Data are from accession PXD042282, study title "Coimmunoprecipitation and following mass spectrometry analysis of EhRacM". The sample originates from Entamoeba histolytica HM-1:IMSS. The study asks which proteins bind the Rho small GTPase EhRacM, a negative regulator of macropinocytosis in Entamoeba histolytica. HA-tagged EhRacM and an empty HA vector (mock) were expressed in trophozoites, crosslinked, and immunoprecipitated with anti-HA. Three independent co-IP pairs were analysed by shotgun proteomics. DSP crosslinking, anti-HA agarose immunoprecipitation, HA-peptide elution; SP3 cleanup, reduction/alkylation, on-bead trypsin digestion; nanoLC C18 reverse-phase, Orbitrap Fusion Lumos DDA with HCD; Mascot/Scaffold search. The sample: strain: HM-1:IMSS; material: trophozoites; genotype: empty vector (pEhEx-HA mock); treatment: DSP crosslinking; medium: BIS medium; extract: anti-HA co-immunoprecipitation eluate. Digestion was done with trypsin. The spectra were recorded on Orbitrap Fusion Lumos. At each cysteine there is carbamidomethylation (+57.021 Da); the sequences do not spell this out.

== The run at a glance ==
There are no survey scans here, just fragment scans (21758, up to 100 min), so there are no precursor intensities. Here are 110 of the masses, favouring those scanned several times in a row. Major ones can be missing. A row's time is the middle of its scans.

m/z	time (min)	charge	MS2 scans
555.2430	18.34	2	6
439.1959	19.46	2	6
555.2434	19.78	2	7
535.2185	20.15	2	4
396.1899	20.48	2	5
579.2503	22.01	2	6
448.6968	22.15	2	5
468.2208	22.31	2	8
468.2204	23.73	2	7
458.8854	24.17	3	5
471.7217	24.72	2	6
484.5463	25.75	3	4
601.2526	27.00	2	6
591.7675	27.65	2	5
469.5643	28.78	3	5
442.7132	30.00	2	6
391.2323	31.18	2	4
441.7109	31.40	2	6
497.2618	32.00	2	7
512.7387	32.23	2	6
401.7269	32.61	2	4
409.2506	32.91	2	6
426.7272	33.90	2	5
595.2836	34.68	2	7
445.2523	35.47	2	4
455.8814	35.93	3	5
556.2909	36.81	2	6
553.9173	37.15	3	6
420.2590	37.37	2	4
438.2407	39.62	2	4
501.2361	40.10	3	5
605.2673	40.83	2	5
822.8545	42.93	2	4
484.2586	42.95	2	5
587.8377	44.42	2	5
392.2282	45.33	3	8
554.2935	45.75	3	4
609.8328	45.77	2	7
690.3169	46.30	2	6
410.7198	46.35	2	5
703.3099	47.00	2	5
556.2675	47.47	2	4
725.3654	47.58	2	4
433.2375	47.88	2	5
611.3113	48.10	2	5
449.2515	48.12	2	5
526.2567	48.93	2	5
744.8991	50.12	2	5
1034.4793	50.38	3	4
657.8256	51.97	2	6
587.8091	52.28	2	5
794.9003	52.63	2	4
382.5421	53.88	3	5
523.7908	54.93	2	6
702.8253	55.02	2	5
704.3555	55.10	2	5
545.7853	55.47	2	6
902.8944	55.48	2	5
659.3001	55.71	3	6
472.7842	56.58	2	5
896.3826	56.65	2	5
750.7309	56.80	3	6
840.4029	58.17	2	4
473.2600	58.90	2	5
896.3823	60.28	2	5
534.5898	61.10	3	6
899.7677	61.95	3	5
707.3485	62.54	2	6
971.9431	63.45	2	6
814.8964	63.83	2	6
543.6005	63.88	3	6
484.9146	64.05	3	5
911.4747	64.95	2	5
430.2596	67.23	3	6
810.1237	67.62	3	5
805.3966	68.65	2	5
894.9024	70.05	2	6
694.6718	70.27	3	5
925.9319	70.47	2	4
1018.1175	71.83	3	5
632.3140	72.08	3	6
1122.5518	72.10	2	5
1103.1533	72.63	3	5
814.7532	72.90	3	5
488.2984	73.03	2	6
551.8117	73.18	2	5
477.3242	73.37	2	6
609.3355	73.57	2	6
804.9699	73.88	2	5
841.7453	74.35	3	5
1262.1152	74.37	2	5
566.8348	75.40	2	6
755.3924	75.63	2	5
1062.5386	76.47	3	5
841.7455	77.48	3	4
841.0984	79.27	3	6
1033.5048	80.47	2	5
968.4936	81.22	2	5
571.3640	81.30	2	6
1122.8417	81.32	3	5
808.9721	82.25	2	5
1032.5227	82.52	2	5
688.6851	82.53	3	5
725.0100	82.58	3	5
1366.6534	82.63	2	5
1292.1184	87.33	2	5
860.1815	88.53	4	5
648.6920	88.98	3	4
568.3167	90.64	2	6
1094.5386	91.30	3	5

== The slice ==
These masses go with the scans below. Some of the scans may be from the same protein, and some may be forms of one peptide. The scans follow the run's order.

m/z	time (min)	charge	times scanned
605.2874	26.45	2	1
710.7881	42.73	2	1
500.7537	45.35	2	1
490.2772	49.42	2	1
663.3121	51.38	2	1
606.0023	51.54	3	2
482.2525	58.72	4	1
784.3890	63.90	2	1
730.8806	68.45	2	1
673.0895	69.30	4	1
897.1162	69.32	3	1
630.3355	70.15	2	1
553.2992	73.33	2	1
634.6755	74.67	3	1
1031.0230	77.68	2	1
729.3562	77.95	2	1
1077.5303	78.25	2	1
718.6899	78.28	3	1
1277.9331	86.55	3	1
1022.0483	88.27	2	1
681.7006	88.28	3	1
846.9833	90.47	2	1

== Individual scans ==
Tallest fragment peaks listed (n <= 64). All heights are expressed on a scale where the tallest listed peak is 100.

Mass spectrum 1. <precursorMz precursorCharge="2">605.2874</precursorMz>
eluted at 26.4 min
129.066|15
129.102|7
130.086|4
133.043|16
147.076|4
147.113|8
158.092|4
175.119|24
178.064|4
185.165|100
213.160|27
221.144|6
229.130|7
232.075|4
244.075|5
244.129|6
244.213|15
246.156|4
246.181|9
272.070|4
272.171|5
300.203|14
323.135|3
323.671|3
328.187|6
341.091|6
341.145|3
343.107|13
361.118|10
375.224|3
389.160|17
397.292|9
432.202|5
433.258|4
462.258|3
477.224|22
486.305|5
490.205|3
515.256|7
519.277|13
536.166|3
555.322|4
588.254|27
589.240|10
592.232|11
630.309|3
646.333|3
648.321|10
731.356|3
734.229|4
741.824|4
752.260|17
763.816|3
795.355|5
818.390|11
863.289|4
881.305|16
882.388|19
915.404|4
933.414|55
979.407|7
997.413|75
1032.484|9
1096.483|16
Matched peaks: y1 +K 147.113, y2 +V 246.181, y3 +E 375.224, y4 +S 462.258, y5 +G 519.277, y6 +E 648.321, y7 +M[+15.9949] 795.355, y8 +S 882.388, y9 +D 997.413, y10 +V 1096.483, b2 +IV 213.160, b3 +D 328.187, y1-H2O 129.102, y1-NH3 130.086, y6-H2O 630.309, y7-CH4SO 731.356, y8-CH4SO 818.390, y9-CH4SO 933.414, y9-H2O 979.407, y9-H2O 2+ 490.205, y10-CH4SO 1032.484, a2 185.165
Ranking:
#1 IVDSM[+15.9949]EGSEVK	high, 99%
Source protein: phosphatidylinositol 3-kinase (EHI_006130, C4M2P7)

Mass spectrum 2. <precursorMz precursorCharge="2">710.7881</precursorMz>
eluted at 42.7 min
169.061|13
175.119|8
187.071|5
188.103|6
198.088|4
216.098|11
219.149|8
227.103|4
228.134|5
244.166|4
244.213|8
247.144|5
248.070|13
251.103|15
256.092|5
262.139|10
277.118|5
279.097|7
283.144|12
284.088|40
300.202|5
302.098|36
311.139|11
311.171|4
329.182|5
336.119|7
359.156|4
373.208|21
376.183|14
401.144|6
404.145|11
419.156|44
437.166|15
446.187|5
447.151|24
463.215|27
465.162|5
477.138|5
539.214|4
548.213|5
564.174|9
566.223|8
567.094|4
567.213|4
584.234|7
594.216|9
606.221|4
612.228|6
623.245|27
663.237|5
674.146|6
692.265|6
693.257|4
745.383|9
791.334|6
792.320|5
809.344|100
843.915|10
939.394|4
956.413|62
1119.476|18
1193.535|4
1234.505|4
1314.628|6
Matched peaks: y2 +DK 262.139, y3 +N 376.183, y4 +S 463.215, y5 +C 623.245, y7 +VS 809.344, y8 +F 956.413, y9 +Y 1119.476, y10 +D 1234.505, b2 +EG 187.071, b3 +D 302.098, b4 +Y 465.162, b5 +F 612.228, y3-NH3 359.156, y4-NH3 446.187, y5-NH3 606.221, y6-H2O 692.265, y7-H2O 791.334, y7-NH3 792.320, y8-NH3 939.394, b2-H2O 169.061, b3-H2O 284.088, b4-H2O 447.151, b5-H2O 594.216, a4 437.166, a5 584.234, int(FV-CO) 219.149, int(FV) 247.144, int(SC) 248.070, int(DY-CO) 251.103, int(DY) 279.097, int(YF-CO) 283.144, int(YF) 311.139, int(GDY) 336.119, int(CSND) 477.138
Ranking:
#1 EGDYFVSCSNDK	high, 99%
Source protein: Serine-threonine kinase receptor-associated protein (EHI_118720, C4LYM0)

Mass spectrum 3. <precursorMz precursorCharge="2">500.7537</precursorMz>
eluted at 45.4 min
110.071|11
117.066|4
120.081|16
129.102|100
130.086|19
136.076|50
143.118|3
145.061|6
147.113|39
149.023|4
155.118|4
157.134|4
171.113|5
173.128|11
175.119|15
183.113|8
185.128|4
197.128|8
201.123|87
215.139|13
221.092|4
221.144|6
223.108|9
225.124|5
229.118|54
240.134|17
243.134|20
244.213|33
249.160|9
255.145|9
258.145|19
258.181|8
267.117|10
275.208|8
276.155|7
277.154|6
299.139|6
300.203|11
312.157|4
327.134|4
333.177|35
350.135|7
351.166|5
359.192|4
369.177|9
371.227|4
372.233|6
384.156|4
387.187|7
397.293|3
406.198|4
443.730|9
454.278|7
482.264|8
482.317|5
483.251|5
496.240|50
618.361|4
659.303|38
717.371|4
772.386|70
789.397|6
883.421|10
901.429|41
Matched peaks: y1 +K 147.113, y2 +E 276.155, y3 +G 333.177, y4 +Y 496.240, y5 +Y 659.303, y6 +L 772.386, y7 +E 901.429, b2 +VE 229.118, y1-H2O 129.102, y1-NH3 130.086, y2-H2O 258.145, y7-H2O 883.421, a2 201.123, int(EL-CO) 215.139, int(YG) 221.092, int(EL-H2O) 225.124, int(EL) 243.134, int(LY-CO) 249.160, int(LY) 277.154, int(YY-CO) 299.139, int(YY) 327.134, int(YGE) 350.135, int(YYG) 384.156, int(ELY) 406.198, Imm-Y 136.076
Ranking:
#1 VELYYGEK	high, 99%
Source protein: phosphatidylinositol 3-kinase (EHI_006130, C4M2P7)

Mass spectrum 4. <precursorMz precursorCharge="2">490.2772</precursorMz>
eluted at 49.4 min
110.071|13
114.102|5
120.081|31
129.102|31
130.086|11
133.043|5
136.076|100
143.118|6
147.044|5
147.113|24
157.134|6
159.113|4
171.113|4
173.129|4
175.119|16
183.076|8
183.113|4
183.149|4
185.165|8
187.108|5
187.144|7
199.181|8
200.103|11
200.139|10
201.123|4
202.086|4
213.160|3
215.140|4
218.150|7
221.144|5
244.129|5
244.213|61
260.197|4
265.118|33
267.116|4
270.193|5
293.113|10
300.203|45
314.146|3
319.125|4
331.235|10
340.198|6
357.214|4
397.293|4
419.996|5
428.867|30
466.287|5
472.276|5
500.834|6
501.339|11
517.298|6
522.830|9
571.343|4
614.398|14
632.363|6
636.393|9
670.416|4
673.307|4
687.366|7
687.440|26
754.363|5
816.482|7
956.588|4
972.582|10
Matched peaks: y1 +K 147.113, y2 +A 218.150, y3 +L 331.235, y5 +GI 501.339, y7 +SV 687.440, y8 +E 816.482, b2 +YE 293.113, y1-H2O 129.102, y1-NH3 130.086, y2-H2O 200.139, y2-NH3 201.123, y7-NH3 670.416, a2 265.118, int(SVG) 244.129, int(SVGI) 357.214, Imm-Y 136.076
Ranking:
#1 YESVGILAK	high, 99%
Source protein: phosphatidylinositol 3-kinase (EHI_006130, C4M2P7)

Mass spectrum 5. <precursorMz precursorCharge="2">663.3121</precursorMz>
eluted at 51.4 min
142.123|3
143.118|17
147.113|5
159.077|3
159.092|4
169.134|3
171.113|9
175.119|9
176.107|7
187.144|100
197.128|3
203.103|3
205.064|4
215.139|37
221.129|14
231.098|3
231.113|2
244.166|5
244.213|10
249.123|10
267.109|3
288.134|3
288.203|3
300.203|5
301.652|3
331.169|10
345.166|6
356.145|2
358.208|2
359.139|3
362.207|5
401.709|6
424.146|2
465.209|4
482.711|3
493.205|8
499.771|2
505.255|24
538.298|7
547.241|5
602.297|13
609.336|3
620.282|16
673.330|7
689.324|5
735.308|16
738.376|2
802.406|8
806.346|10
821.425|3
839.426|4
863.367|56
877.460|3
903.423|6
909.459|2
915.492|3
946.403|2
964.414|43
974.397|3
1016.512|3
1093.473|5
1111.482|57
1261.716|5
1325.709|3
Matched peaks: y1 +R 175.119, y2 +I 288.203, y4 +GC 505.255, y5 +D 620.282, y6 +D 735.308, y7 +A 806.346, y8 +G 863.367, y9 +T 964.414, y9 2+ 482.711, y10 +F 1111.482, b2 +TI 215.139, b3 +F 362.207, y9-H2O 946.403, y10-H2O 1093.473, y10-H2O 2+ 547.241, b2-H2O 197.128, a2 187.144, int(TG) 159.077, int(FT-CO) 221.129, int(FT-H2O) 231.113, int(FT) 249.123
Ranking:
#1 TIFTGADDGCIR	high, 99%
Source protein: Serine-threonine kinase receptor-associated protein (EHI_118720, C4LYM0)

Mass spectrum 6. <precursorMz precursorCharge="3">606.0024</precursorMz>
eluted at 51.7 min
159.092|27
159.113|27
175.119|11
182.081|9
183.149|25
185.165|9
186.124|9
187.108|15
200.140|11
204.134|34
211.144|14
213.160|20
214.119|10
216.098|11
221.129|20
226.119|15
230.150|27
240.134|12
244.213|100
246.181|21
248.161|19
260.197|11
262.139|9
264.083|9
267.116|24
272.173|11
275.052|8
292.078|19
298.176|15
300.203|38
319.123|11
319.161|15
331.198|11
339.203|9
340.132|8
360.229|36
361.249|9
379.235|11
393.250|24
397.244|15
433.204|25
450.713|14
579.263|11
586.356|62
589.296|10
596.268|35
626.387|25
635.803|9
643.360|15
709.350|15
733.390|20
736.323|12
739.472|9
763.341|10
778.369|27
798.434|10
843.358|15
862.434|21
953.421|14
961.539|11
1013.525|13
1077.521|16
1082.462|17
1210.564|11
Matched peaks: y2 +TK 248.161, y5 +PQL 586.356, y6 +M[+15.9949] 733.390, y7 +E 862.434, y9 +SQ 1077.521, b2 +TK 230.150, b6 626.387, b7 +L 739.472, y7-CH4SO 798.434, y9-CH4SO 1013.525
Ranking:
#1 TKPISVLSQEM[+15.9949]PQLTK	high, 99%
Source protein: Serine-threonine kinase receptor-associated protein (EHI_118720, C4LYM0)
Likely co-fragmented peptide: MCWEKEDELYNDGK (3+, m/z 606.26): y2 204.134, b2 292.078, y3 319.161, y4 433.204, y5 596.268, y6 709.350, y8 953.421, y9 1082.462, y10 1210.564

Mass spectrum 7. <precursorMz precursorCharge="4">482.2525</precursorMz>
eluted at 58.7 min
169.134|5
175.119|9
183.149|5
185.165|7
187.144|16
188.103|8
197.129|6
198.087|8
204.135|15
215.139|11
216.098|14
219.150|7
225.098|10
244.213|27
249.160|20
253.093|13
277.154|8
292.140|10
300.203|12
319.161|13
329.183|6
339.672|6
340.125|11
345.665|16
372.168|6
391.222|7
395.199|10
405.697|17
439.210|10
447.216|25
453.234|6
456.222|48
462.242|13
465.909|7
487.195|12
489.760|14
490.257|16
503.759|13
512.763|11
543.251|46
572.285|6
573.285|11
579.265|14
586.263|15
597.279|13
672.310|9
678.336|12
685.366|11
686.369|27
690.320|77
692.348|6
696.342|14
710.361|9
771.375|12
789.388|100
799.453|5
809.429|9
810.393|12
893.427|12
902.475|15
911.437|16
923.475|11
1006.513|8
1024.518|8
Matched peaks: y2 +GK 204.135, y3 +D 319.161, y4 +H 456.222, y5 +S 543.251, y6 +F 690.320, y6 2+ 345.665, y7 +V 789.388, y7 2+ 395.199, y8 +I 902.475, b7 710.361, b8 +V 809.429, b9 +N 923.475, b9 2+ 462.242, b10 +T 1024.518, b10 2+ 512.763, y6-H2O 672.310, y7-H2O 771.375, b7-H2O 692.348, b9-H2O 2+ 453.234, b10-H2O 1006.513, b10-H2O 2+ 503.759, a2 183.149, int(TI-CO) 187.144, int(NT-CO) 188.103, int(TI-H2O) 197.129, int(NT-H2O) 198.087, int(TI) 215.139, int(NT) 216.098, int(SH) 225.098, int(HD) 253.093, int(PGH) 292.140, int(NTI) 329.183, int(SHD) 340.125, int(FSH) 372.168, int(PGHF) 439.210, int(FSHD) 487.195, int(PGHFGT) 597.279
Ranking:
#1 LPGHFGTVNTIVFSHDGK	high, 99%
Source protein: Serine-threonine kinase receptor-associated protein (EHI_118720, C4LYM0)

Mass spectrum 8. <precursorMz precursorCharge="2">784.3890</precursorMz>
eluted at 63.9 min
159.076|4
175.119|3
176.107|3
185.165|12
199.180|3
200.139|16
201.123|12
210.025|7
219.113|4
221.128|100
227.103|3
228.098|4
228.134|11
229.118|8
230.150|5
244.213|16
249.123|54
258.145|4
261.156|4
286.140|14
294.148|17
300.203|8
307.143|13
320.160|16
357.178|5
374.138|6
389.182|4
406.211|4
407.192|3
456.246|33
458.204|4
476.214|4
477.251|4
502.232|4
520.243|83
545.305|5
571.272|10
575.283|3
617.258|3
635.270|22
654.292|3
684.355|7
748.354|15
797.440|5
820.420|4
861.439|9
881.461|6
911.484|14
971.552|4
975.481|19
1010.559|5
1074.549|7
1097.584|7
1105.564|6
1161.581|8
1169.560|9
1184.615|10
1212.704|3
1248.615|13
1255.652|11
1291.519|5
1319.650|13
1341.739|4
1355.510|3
Matched peaks: y2 +M[+15.9949]K 294.148, y4 +PE 520.243, y5 +D 635.270, y6 +I 748.354, y7 +L 861.439, y8 +N 975.481, y9 +V 1074.549, y10 +S 1161.581, y11 +S 1248.615, y12 +A 1319.650, b2 +TF 249.123, b3 +A 320.160, b4 +S 407.192, b8 820.420, y2-CH4SO 230.150, y4-CH4SO 456.246, y4-H2O 502.232, y5-CH4SO 571.272, y5-H2O 617.258, y6-CH4SO 684.355, y7-CH4SO 797.440, y8-CH4SO 911.484, y10-CH4SO 1097.584, y11-CH4SO 1184.615, y12-CH4SO 1255.652, b4-H2O 389.182, b5-H2O 476.214, b6-H2O 575.283, a2 221.128, int(AS) 159.076, int(NL-CO) 200.139, int(ID-CO) 201.123, int(FA) 219.113, int(PE) 227.103, int(NL) 228.134, int(ID) 229.118, int(PEM[+15.9949]) 374.138
Ranking:
#1 TFASSVNLIDPEM[+15.9949]K	high, 99%
Source protein: Serine-threonine kinase receptor-associated protein (EHI_118720, C4LYM0)

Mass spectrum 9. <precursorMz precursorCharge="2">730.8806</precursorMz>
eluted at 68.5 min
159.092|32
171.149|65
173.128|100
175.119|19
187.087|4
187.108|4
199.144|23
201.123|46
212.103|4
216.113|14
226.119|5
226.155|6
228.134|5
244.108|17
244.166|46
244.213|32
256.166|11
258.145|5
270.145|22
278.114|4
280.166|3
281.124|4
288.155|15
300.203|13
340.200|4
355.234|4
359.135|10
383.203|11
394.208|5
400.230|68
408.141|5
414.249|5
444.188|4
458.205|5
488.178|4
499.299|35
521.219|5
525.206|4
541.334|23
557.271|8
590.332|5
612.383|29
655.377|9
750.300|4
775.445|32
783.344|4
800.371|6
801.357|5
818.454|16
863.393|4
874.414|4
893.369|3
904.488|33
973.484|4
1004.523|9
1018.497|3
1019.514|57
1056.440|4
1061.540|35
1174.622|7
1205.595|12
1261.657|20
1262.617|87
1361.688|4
Matched peaks: y1 +R 175.119, y3 +PQ 400.230, y4 +V 499.299, y5 +I 612.383, y6 +Y 775.445, y7 +E 904.488, y8 +D 1019.514, y9 +W 1205.595, y10 +G 1262.617, y11 +V 1361.688, b2 +VV 199.144, b3 +G 256.166, b5 +WD 557.271, b9 1061.540, y3-NH3 383.203, a2 171.149, int(GW-CO) 216.113, int(PQ) 226.119, int(GW) 244.108, int(GWD) 359.135, int(DEY) 408.141, int(VGWD) 458.205, int(GWDE) 488.178, Imm-W 159.092
Ranking:
#1 VVGWDEYIVPQR	high, 99%
Source protein: phosphatidylinositol 3-kinase (EHI_006130, C4M2P7)

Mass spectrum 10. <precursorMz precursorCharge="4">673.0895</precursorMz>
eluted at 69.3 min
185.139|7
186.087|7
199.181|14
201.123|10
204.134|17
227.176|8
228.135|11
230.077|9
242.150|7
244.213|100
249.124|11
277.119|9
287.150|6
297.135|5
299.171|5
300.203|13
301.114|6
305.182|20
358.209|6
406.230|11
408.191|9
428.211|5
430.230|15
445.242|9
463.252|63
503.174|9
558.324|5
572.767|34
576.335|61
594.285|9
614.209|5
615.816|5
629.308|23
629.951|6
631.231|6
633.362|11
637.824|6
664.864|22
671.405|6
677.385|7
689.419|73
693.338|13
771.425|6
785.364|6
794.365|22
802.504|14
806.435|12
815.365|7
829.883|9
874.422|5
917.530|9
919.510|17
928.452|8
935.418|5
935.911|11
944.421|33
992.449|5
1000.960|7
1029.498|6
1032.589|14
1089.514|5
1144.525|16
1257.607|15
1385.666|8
Matched peaks: y2 +GK 204.134, y3 +T 305.182, y4 +T 406.230, y5 +G 463.252, y6 +L 576.335, y7 +L 689.419, y8 +I 802.504, y9 +D 917.530, b2 +FE 277.119, b5 +SHK 629.308, b7 +GE 815.365, b7 2+ 408.191, b8 +I 928.452, b9 +T 1029.498, b10 +D 1144.525, b10 2+ 572.767, b11 +I 1257.607, b12 +Q 1385.666, b12 2+ 693.338, b14 2+ +SD 794.365, b15 2+ +A 829.883, b17 2+ +ND 944.421, b17 3+ 629.951, b18 2+ +I 1000.960, y5-H2O 445.242, y6-H2O 558.324, y7-H2O 671.405, b14-H2O 2+ 785.364, b17-H2O 2+ 935.418, b17-NH3 2+ 935.911, b18-NH3 2+ 992.449, a2 249.124, int(AN) 186.087, int(IL-CO) 199.181, int(IL) 227.176, int(ND) 230.077, int(IQ) 242.150, int(DAN) 301.114
Ranking:
#1 FESHKGEITDIQSDANDILLGTTGK	high, 99%
Source protein: Serine-threonine kinase receptor-associated protein (EHI_118720, C4LYM0)

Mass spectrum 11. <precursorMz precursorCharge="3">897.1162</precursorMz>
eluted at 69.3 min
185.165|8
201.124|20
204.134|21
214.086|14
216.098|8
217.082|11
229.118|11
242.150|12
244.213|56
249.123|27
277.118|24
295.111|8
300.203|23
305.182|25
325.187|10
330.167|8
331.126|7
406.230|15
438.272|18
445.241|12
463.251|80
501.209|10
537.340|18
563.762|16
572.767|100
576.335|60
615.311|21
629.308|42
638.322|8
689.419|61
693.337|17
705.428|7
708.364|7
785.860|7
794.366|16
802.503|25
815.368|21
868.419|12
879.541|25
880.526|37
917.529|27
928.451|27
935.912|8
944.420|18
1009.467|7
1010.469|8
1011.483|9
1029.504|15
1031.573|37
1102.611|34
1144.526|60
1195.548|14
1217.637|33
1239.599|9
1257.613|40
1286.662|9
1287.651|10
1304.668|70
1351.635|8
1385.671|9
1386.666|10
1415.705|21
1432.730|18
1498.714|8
Same neutral mass as scan 10, in a different charge state and at about the same time. Recurring here: scan 10's y2, y3, y4, y5, y6, y7, y8 and y9.
Matched peaks: y2 +GK 204.134, y3 +T 305.182, y4 +T 406.230, y5 +G 463.251, y6 +L 576.335, y7 +L 689.419, y8 +I 802.503, y9 +D 917.529, y10 +N 1031.573, y11 +A 1102.611, y12 +D 1217.637, y13 +S 1304.668, y14 +Q 1432.730, b2 +FE 277.118, b4 +SH 501.209, b5 +K 629.308, b7 +GE 815.368, b8 +I 928.451, b9 +T 1029.504, b10 +D 1144.526, b10 2+ 572.767, b11 +I 1257.613, b12 +Q 1385.671, b12 2+ 693.337, b14 2+ +SD 794.366, b17 2+ +AND 944.420, y5-H2O 445.241, y13-H2O 1286.662, y13-NH3 1287.651, y14-NH3 1415.705, b9-H2O 1011.483, b10-H2O 2+ 563.762, b11-H2O 1239.599, b14-NH3 2+ 785.860, b17-NH3 2+ 935.912, a2 249.123, int(DI-CO) 201.124, int(QS) 216.098, int(ES) 217.082, int(DI) 229.118, int(IQ) 242.150, int(ITD) 330.167, int(QSD) 331.126, b12 13C 1386.666
Ranking:
#1 FESHKGEITDIQSDANDILLGTTGK	high, 99%
Source protein: Serine-threonine kinase receptor-associated protein (EHI_118720, C4LYM0)

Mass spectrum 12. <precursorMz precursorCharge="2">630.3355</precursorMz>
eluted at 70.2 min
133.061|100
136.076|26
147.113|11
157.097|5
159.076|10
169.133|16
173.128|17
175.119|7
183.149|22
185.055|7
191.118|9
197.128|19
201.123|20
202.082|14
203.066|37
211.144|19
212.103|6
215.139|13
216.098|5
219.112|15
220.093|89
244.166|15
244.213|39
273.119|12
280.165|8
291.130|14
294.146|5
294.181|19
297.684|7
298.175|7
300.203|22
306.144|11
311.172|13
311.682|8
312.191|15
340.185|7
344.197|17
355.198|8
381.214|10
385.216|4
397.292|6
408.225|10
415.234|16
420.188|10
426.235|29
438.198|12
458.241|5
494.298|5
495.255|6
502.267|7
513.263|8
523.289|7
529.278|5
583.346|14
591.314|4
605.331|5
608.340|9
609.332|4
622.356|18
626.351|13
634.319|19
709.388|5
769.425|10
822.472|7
Matched peaks: y1 +N 133.061, y2 +S 220.093, y3 +A 291.130, y4 +F 438.198, y6 +PV 634.319, b2 +IS 201.123, b3 +P 298.175, b6 +LTN 626.351, b8 +PV 822.472, y2-H2O 202.082, y2-NH3 203.066, y3-H2O 273.119, y4-H2O 420.188, b3-H2O 280.165, b5-H2O 494.298, b6-H2O 608.340, a2 173.128, int(AS) 159.076, int(PV-CO) 169.133, int(PL-CO) 183.149, int(FA-CO) 191.118, int(PV) 197.128, int(PL) 211.144, int(NP) 212.103, int(LT) 215.139, int(TN) 216.098, int(FA) 219.112, int(PLT-H2O) 294.181, int(FAS) 306.144, int(NPV) 311.172, int(PLT) 312.191, int(PVF) 344.197, int(PVFA) 415.234, int(PLTN) 426.235, int(NPVF) 458.241, int(PVFAS) 502.267, int(PLTNP) 523.289, int(PLTNPV) 622.356
Ranking:
#1 ISPLTNPVFASN	high, 99%
Source protein: Serine-threonine kinase receptor-associated protein (EHI_118720, C4LYM0)

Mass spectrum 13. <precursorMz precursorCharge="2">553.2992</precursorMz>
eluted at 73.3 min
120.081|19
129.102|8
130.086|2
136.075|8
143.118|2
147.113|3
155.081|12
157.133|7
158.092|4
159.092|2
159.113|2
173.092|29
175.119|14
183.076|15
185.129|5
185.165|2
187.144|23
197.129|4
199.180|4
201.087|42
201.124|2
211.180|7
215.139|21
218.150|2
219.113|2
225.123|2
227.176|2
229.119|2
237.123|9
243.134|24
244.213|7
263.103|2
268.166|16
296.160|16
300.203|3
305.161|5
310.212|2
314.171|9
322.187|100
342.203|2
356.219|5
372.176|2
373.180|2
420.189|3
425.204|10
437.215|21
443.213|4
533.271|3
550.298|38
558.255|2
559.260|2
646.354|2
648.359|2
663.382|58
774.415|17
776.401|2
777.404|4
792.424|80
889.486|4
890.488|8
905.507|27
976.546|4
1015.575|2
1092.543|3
Matched peaks: y1 +R 175.119, y2 +F 322.187, y3 +D 437.215, y4 +L 550.298, y5 +L 663.382, y6 +E 792.424, y7 +I 905.507, y8 +A 976.546, b2 +EA 201.087, b3 +I 314.171, b4 +E 443.213, y1-NH3 158.092, y2-NH3 305.161, y3-NH3 420.189, y4-NH3 533.271, y5-NH3 646.354, y6-H2O 774.415, b2-H2O 183.076, b3-H2O 296.160, b4-H2O 425.204, a2 173.092, int(AI-CO) 157.133, int(AI) 185.129, int(LL-CO) 199.180, int(LD-CO) 201.124, int(IE-CO) 215.139, int(IE-H2O) 225.123, int(LL) 227.176, int(LD) 229.119, int(IE) 243.134, int(DF) 263.103, int(LLD) 342.203, int(IEL) 356.219, Imm-F 120.081
Ranking:
#1 EAIELLDFR	high, 99%
Source protein: phosphatidylinositol 3-kinase (EHI_006130, C4M2P7)

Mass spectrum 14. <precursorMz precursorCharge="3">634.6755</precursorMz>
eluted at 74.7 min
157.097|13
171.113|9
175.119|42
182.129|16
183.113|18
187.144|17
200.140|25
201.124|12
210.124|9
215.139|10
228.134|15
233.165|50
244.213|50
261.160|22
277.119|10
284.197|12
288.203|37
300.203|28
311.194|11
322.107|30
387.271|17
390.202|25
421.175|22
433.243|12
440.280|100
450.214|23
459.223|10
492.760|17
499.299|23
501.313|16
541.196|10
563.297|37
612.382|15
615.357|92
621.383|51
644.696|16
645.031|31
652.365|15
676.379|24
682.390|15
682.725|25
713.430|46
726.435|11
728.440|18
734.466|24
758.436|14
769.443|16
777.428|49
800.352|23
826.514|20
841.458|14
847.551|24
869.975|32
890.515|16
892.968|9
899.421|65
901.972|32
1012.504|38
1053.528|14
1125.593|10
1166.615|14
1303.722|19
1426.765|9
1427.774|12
Matched peaks: y1 +R 175.119, y2 +I 288.203, y4 +QM[+15.9949] 563.297, y5 +L 676.379, y6 +T 777.428, y7 +L 890.515, y12 2+ 758.436, y15 2+ +GDD 901.972, b2 +VG 157.097, b8 899.421, b8 2+ 450.214, b9 +I 1012.504, b10 +L 1125.593, y4-CH4SO 499.299, y5-CH4SO 612.382, y6-CH4SO 713.430, y7-CH4SO 826.514, y12-CH4SO 2+ 726.435, y15-CH4SO 2+ 869.975, y15-H2O 2+ 892.968
Ranking:
#1 VGDDLRQDILTLQM[+15.9949]IR	high, 99%
Source protein: phosphatidylinositol 3-kinase (EHI_006130, C4M2P7)

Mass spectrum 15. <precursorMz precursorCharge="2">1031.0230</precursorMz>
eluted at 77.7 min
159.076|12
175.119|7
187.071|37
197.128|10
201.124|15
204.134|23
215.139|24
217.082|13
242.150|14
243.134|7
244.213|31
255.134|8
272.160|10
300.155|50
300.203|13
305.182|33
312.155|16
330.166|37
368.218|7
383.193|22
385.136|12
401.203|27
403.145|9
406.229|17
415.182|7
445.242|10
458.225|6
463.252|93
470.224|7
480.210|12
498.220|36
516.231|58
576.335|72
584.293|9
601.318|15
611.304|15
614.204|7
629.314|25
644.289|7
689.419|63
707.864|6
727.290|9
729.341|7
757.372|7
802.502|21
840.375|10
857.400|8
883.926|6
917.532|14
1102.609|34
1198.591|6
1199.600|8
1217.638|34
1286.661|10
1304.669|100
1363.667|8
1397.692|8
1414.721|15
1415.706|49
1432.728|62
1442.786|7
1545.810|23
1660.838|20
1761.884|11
Against scan 11, the neutral mass is about 628.30 Da lighter. The peaks in common include scan 11's y6, y7, y8, y9, y11, y12, y13 and y14. Shifted by that mass: that scan's b7 to 187.071 (b2 here), b8 to 300.155 (b3 here), b9 to 401.203 (b4 here), b10 to 516.231 (b5 here), b11 to 629.314 (b6 here).
Matched peaks: y2 +GK 204.134, y3 +T 305.182, y4 +T 406.229, y5 +G 463.252, y6 +L 576.335, y7 +L 689.419, y8 +I 802.502, y9 +D 917.532, y11 +AN 1102.609, y12 +D 1217.638, y13 +S 1304.669, y14 +Q 1432.728, y15 +I 1545.810, y16 +D 1660.838, y17 +T 1761.884, b2 +GE 187.071, b3 +I 300.155, b4 +T 401.203, b5 +D 516.231, b6 +I 629.314, b7 +Q 757.372, y5-H2O 445.242, y13-H2O 1286.661, y14-H2O 1414.721, y14-NH3 1415.706, y14-H2O 2+ 707.864, b4-H2O 383.193, b5-H2O 498.220, b6-H2O 611.304, a2 159.076, a3 272.160, a6 601.318, int(IT-H2O) 197.128, int(IT) 215.139, int(TD) 217.082, int(IQ) 242.150, int(EI) 243.134, int(ITD-H2O) 312.155, int(ITD) 330.166, int(TDIQ) 458.225
Ranking:
#1 GEITDIQSDANDILLGTTGK	high, 99%
Source protein: Serine-threonine kinase receptor-associated protein (EHI_118720, C4LYM0)

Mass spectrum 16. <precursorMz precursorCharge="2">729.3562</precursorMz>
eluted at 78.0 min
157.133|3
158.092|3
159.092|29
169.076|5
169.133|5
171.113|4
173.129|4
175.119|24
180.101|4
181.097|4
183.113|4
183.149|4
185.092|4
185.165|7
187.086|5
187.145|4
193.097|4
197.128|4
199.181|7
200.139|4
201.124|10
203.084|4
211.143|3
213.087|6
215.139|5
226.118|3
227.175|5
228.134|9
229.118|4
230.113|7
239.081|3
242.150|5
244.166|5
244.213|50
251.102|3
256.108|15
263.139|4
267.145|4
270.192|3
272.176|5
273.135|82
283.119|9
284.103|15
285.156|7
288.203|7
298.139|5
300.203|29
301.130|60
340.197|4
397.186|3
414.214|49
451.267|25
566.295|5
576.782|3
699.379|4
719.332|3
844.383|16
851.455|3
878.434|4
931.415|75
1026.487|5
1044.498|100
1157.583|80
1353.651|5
Matched peaks: y1 +R 175.119, y2 +I 288.203, y3 +Y 451.267, y4 +D 566.295, y6 +DY 844.383, y7 +S 931.415, y8 +L 1044.498, y9 +L 1157.583, b2 +NW 301.130, b3 +L 414.214, y1-NH3 158.092, y2-H2O 270.192, y8-H2O 1026.487, b2-H2O 283.119, b2-NH3 284.103, b3-NH3 397.186, a2 273.135, int(LS-CO) 173.129, int(LS-H2O) 183.113, int(LL-CO) 199.181, int(LS) 201.124, int(LL) 227.175, Imm-W 159.092
Ranking:
#1 NWLLSDYDYIR	high, 99%
Source protein: phosphatidylinositol 3-kinase (EHI_006130, C4M2P7)

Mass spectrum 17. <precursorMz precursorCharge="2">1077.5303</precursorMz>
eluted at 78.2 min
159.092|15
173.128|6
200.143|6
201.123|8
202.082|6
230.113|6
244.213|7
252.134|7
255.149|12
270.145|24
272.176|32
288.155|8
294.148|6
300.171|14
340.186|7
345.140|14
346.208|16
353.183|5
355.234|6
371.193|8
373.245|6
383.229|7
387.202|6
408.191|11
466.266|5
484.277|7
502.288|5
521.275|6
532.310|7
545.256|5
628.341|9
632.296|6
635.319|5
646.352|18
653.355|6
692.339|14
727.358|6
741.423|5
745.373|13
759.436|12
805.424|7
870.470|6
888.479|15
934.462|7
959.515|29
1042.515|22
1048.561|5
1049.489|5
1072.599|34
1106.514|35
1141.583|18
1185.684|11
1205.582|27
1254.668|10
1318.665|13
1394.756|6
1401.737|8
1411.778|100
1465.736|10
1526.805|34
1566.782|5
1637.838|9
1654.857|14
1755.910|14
Matched peaks: y2 +M[+15.9949]K 294.148, y3 +N 408.191, y4 +L 521.275, y5 +N 635.319, y6 +G 692.339, y7 +L 805.424, y8 +E 934.462, y9 +D 1049.489, y10 +G 1106.514, y11 +V 1205.582, y12 +I 1318.665, y13 +F 1465.736, y14 +T 1566.782, b2 +WL 300.171, b3 +S 387.202, y6-CH4SO 628.341, y7-CH4SO 741.423, y8-CH4SO 870.470, y10-CH4SO 1042.515, y11-CH4SO 1141.583, y12-CH4SO 1254.668, y13-CH4SO 1401.737, a2 272.176, Imm-W 159.092
Ranking:
#1 WLSNSTFIVGDELGNLNM[+15.9949]K	high, 99%
Source protein: Serine-threonine kinase receptor-associated protein (EHI_118720, C4LYM0)

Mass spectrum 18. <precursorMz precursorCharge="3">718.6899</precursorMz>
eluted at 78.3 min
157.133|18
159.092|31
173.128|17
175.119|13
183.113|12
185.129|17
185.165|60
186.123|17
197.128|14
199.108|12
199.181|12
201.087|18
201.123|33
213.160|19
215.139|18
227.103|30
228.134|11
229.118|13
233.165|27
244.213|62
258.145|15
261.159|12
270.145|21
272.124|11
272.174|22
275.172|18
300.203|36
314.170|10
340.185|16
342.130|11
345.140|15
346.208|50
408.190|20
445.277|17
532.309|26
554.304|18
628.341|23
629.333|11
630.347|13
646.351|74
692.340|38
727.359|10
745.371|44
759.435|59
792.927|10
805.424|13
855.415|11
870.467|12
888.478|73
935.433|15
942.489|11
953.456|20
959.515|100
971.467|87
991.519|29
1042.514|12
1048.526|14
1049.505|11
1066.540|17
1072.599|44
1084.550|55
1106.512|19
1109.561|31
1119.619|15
The same neutral mass as scan 17, in a different charge state and at about the same time. Shared peaks include scan 17's y3, y6, y7, y9 and y10.
Matched peaks: y3 +NM[+15.9949]K 408.190, y6 +GNL 692.340, y7 +L 805.424, y9 +DE 1049.505, y10 +G 1106.512, y6-CH4SO 628.341, y8-CH4SO 870.467, y10-CH4SO 1042.514, a2 272.174, Imm-W 159.092
Ranking:
#1 WLSNSTFIVGDELGNLNM[+15.9949]K	fairly high, 90%
Source protein: Serine-threonine kinase receptor-associated protein (EHI_118720, C4LYM0)
Likely co-fragmented peptide: LSSLTQDPEILAEINSVAQK (3+, m/z 719.39): b2 201.123, y2 275.172, y3 346.208, y4 445.277, y5 532.309, b6 630.347, y6 646.351, b7 745.371, y7 759.435, y8 888.478, y9 959.515, b9 971.467, y10 1072.599, b10 1084.550

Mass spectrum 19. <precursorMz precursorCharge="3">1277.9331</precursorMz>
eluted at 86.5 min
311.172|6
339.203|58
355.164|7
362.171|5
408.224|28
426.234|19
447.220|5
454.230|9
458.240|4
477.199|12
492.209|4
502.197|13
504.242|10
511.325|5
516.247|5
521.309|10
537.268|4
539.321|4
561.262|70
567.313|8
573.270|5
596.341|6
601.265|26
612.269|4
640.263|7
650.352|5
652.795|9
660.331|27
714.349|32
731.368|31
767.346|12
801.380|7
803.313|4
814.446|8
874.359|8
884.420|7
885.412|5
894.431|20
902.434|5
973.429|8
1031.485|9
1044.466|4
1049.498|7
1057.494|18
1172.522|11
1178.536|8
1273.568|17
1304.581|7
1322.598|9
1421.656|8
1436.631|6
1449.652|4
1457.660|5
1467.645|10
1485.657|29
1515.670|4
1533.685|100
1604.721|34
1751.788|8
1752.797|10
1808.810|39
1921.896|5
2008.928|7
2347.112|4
Matched peaks: y4 447.220, y5 +G 504.242, y6 +G 561.262, y7 +V 660.331, y8 +A 731.368, y9 +Y 894.431, y10 +Y 1057.494, y11 +D 1172.522, y12 +T 1273.568, y13 +Y 1436.631, y14 +P 1533.685, y14 2+ 767.346, y15 +A 1604.721, y16 +F 1751.788, y17 +G 1808.810, y18 +I 1921.896, y19 +S 2008.928, y22 +PLQ 2347.112, b4 502.197, b5 +V 601.265, b6 +I 714.349, b7 +S 801.380, b8 +T 902.434, b9 +F 1049.498, b10 +E 1178.536, b12 +SG 1322.598, b13 +Y 1485.657, y14-H2O 1515.670, b5-CH4SO 537.268, b6-CH4SO 650.352, b8-H2O 884.420, b9-H2O 1031.485, b12-H2O 1304.581, b13-CH4SO 1421.656, b13-H2O 1467.645, a5 573.270, a13 1457.660, int(PLQ) 339.203, int(PYT) 362.171, int(PLQS) 426.234, int(PQEV) 454.230, int(PYTD) 477.199, int(PLQSI) 539.321, int(PQEVI) 567.313, int(PLQSIG) 596.341, int(PYTDY) 640.263, y16 13C 1752.797
Ranking:
#1 M[+15.9949]PQEVISTFESGYPLQSIGFAPYTDYYAVGGGQDK	high, 99%
Source protein: Serine-threonine kinase receptor-associated protein (EHI_118720, C4LYM0)

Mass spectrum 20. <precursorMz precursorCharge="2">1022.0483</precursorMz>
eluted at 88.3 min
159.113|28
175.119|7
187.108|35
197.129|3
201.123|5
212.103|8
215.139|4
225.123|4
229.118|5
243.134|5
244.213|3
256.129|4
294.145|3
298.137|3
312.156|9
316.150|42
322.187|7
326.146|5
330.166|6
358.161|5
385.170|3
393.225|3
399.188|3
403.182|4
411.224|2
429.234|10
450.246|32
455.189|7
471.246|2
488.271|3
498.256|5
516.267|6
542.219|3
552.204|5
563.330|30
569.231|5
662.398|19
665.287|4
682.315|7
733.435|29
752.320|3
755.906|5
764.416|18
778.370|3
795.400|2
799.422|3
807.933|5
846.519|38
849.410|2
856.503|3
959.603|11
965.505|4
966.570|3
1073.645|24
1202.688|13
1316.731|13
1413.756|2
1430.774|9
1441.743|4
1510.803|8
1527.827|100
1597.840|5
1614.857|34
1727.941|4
Matched peaks: y1 +R 175.119, y2 +F 322.187, y3 +A 393.225, y4 +G 450.246, y5 +I 563.330, y6 +V 662.398, y7 +A 733.435, y8 +L 846.519, y9 +I 959.603, y10 +N 1073.645, y11 +E 1202.688, y12 +N 1316.731, y13 +N 1430.774, y14 +P 1527.827, y14 2+ 764.416, y15 +S 1614.857, y15 2+ 807.933, y16 +L 1727.941, b2 +SV 187.108, b3 +E 316.150, b4 +L 429.234, b5 +S 516.267, y13-NH3 1413.756, y14-NH3 1510.803, y14-NH3 2+ 755.906, y15-NH3 1597.840, y15-NH3 2+ 799.422, b3-H2O 298.137, b4-H2O 411.224, b5-H2O 498.256, a2 159.113, a5 488.271, int(LS) 201.123, int(PN) 212.103, int(EL-CO) 215.139, int(EL-H2O) 225.123, int(VE) 229.118, int(EL) 243.134, int(ELS-H2O) 312.156, int(PNN) 326.146, int(ELS) 330.166, int(PNNE) 455.189, int(PNNEN) 569.231, int(PNNENI) 682.315
Ranking:
#1 SVELSPNNENILAVIGAFR	high, 99%
Source protein: Serine-threonine kinase receptor-associated protein (EHI_118720, C4LYM0)

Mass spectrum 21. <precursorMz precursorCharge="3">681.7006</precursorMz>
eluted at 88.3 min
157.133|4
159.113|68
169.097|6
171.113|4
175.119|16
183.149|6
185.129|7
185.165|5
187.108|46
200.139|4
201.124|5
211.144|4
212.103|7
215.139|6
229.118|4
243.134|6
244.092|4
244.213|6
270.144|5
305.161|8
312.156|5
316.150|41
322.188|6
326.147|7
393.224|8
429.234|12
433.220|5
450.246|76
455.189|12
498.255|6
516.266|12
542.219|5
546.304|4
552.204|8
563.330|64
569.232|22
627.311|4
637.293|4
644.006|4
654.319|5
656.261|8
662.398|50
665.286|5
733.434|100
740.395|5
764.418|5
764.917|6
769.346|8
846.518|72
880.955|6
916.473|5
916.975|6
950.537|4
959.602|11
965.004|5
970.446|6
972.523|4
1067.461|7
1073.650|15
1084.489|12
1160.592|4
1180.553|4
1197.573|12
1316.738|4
The same neutral mass as scan 20, in a different charge state and at about the same time. Shared peaks include scan 20's y5, y6, y7, y8, y9, y10, y12 and y14 2+.
Matched peaks: y1 +R 175.119, y2 +F 322.188, y3 +A 393.224, y4 +G 450.246, y5 +I 563.330, y6 +V 662.398, y7 +A 733.434, y8 +L 846.518, y9 +I 959.602, y10 +N 1073.650, y12 +NE 1316.738, y14 2+ +PN 764.418, b2 +SV 187.108, b3 +E 316.150, b4 +L 429.234, b5 +S 516.266, b9 970.446, b10 +N 1084.489, b11 +I 1197.573, y2-NH3 305.161, y4-NH3 433.220, y5-NH3 546.304, b2-H2O 169.097, b5-H2O 498.255, b10-NH3 1067.461, b11-NH3 1180.553, a2 159.113, int(LA-CO) 157.133, int(AV) 171.113, int(LA) 185.129, int(LS) 201.124, int(PN) 212.103, int(EL-CO) 215.139, int(VE) 229.118, int(EL) 243.134, int(NE) 244.092, int(PNN) 326.147, int(PNNE) 455.189, int(PNNEN) 569.232, y14 2+ 13C 764.917
Ranking:
#1 SVELSPNNENILAVIGAFR	high, 99%
Source protein: Serine-threonine kinase receptor-associated protein (EHI_118720, C4LYM0)

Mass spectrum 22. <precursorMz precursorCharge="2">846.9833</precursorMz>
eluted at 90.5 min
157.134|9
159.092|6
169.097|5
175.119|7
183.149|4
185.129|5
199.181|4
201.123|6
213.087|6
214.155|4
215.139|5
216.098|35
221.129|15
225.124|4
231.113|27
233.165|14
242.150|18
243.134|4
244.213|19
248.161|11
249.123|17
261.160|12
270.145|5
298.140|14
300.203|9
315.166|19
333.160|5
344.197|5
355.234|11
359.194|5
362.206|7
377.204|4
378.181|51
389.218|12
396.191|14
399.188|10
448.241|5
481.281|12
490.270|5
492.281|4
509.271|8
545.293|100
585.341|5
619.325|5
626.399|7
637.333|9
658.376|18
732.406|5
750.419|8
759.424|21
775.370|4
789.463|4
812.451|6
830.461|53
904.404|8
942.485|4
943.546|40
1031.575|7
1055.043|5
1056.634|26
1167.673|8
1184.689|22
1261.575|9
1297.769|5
Matched peaks: y2 +TK 248.161, y3 +E 377.204, y4 +A 448.241, y5 +P 545.293, y6 +L 658.376, y7 +T 759.424, y8 +A 830.461, y9 +I 943.546, y10 +L 1056.634, y11 +Q 1184.689, y12 +I 1297.769, b2 +FT 249.123, b3 +F 396.191, b4 +I 509.271, b5 +Q 637.333, b6 +L 750.419, y3-H2O 359.194, y8-H2O 812.451, b2-H2O 231.113, b3-H2O 378.181, b5-H2O 619.325, b6-H2O 732.406, a2 221.129, a4 481.281, int(IA-CO) 157.134, int(PA) 169.097, int(IA) 185.129, int(IQ-CO) 214.155, int(TL) 215.139, int(FI-CO) 233.165, int(IQ) 242.150, int(FI) 261.160, int(PAE) 298.140, int(TFI-H2O) 344.197, int(IQL) 355.234, int(TFI) 362.206, int(FIQ) 389.218, int(PAET) 399.188
Ranking:
#1 FTFIQLIATLPAETK	high, 99%
Source protein: phosphatidylinositol 3-kinase (EHI_006130, C4M2P7)

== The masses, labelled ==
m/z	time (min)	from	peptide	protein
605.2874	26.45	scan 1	IVDSM[+15.9949]EGSEVK	phosphatidylinositol 3-kinase (C4M2P7)
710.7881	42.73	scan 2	EGDYFVSCSNDK	Serine-threonine kinase receptor-associated protein (C4LYM0)
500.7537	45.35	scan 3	VELYYGEK	phosphatidylinositol 3-kinase (C4M2P7)
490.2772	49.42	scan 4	YESVGILAK	phosphatidylinositol 3-kinase (C4M2P7)
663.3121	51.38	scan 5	TIFTGADDGCIR	Serine-threonine kinase receptor-associated protein (C4LYM0)
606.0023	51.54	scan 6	TKPISVLSQEM[+15.9949]PQLTK	Serine-threonine kinase receptor-associated protein (C4LYM0)
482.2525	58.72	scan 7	LPGHFGTVNTIVFSHDGK	Serine-threonine kinase receptor-associated protein (C4LYM0)
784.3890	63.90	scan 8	TFASSVNLIDPEM[+15.9949]K	Serine-threonine kinase receptor-associated protein (C4LYM0)
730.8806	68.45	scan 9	VVGWDEYIVPQR	phosphatidylinositol 3-kinase (C4M2P7)
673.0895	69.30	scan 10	FESHKGEITDIQSDANDILLGTTGK	Serine-threonine kinase receptor-associated protein (C4LYM0)
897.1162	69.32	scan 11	FESHKGEITDIQSDANDILLGTTGK	Serine-threonine kinase receptor-associated protein (C4LYM0)
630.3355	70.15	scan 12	ISPLTNPVFASN	Serine-threonine kinase receptor-associated protein (C4LYM0)
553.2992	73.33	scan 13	EAIELLDFR	phosphatidylinositol 3-kinase (C4M2P7)
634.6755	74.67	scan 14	VGDDLRQDILTLQM[+15.9949]IR	phosphatidylinositol 3-kinase (C4M2P7)
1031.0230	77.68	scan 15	GEITDIQSDANDILLGTTGK	Serine-threonine kinase receptor-associated protein (C4LYM0)
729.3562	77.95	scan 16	NWLLSDYDYIR	phosphatidylinositol 3-kinase (C4M2P7)
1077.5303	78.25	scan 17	WLSNSTFIVGDELGNLNM[+15.9949]K	Serine-threonine kinase receptor-associated protein (C4LYM0)
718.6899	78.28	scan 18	WLSNSTFIVGDELGNLNM[+15.9949]K	Serine-threonine kinase receptor-associated protein (C4LYM0)
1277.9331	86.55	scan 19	M[+15.9949]PQEVISTFESGYPLQSIGFAPYTDYYAVGGGQDK	Serine-threonine kinase receptor-associated protein (C4LYM0)
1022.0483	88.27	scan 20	SVELSPNNENILAVIGAFR	Serine-threonine kinase receptor-associated protein (C4LYM0)
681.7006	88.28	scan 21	SVELSPNNENILAVIGAFR	Serine-threonine kinase receptor-associated protein (C4LYM0)
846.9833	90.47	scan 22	FTFIQLIATLPAETK	phosphatidylinositol 3-kinase (C4M2P7)

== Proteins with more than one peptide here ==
- Scans 1, 3, 4, 9, 13, 14, 16 and 22: 8 peptides of phosphatidylinositol 3-kinase (EHI_006130, C4M2P7). These scans cover residues 68-78, 106-114, 242-253, 258-268, 366-373, 397-411, 591-599 and 787-802 of its 1047 residues.
- Scans 2, 5, 6, 7, 8, 10, 11, 12, 15, 17, 18, 19, 20 and 21: 11 peptides of Serine-threonine kinase receptor-associated protein (EHI_118720, C4LYM0). These scans cover residues 28-39, 108-156, 159-177, 188-212, 223-257 and 286-327 of its 327 residues.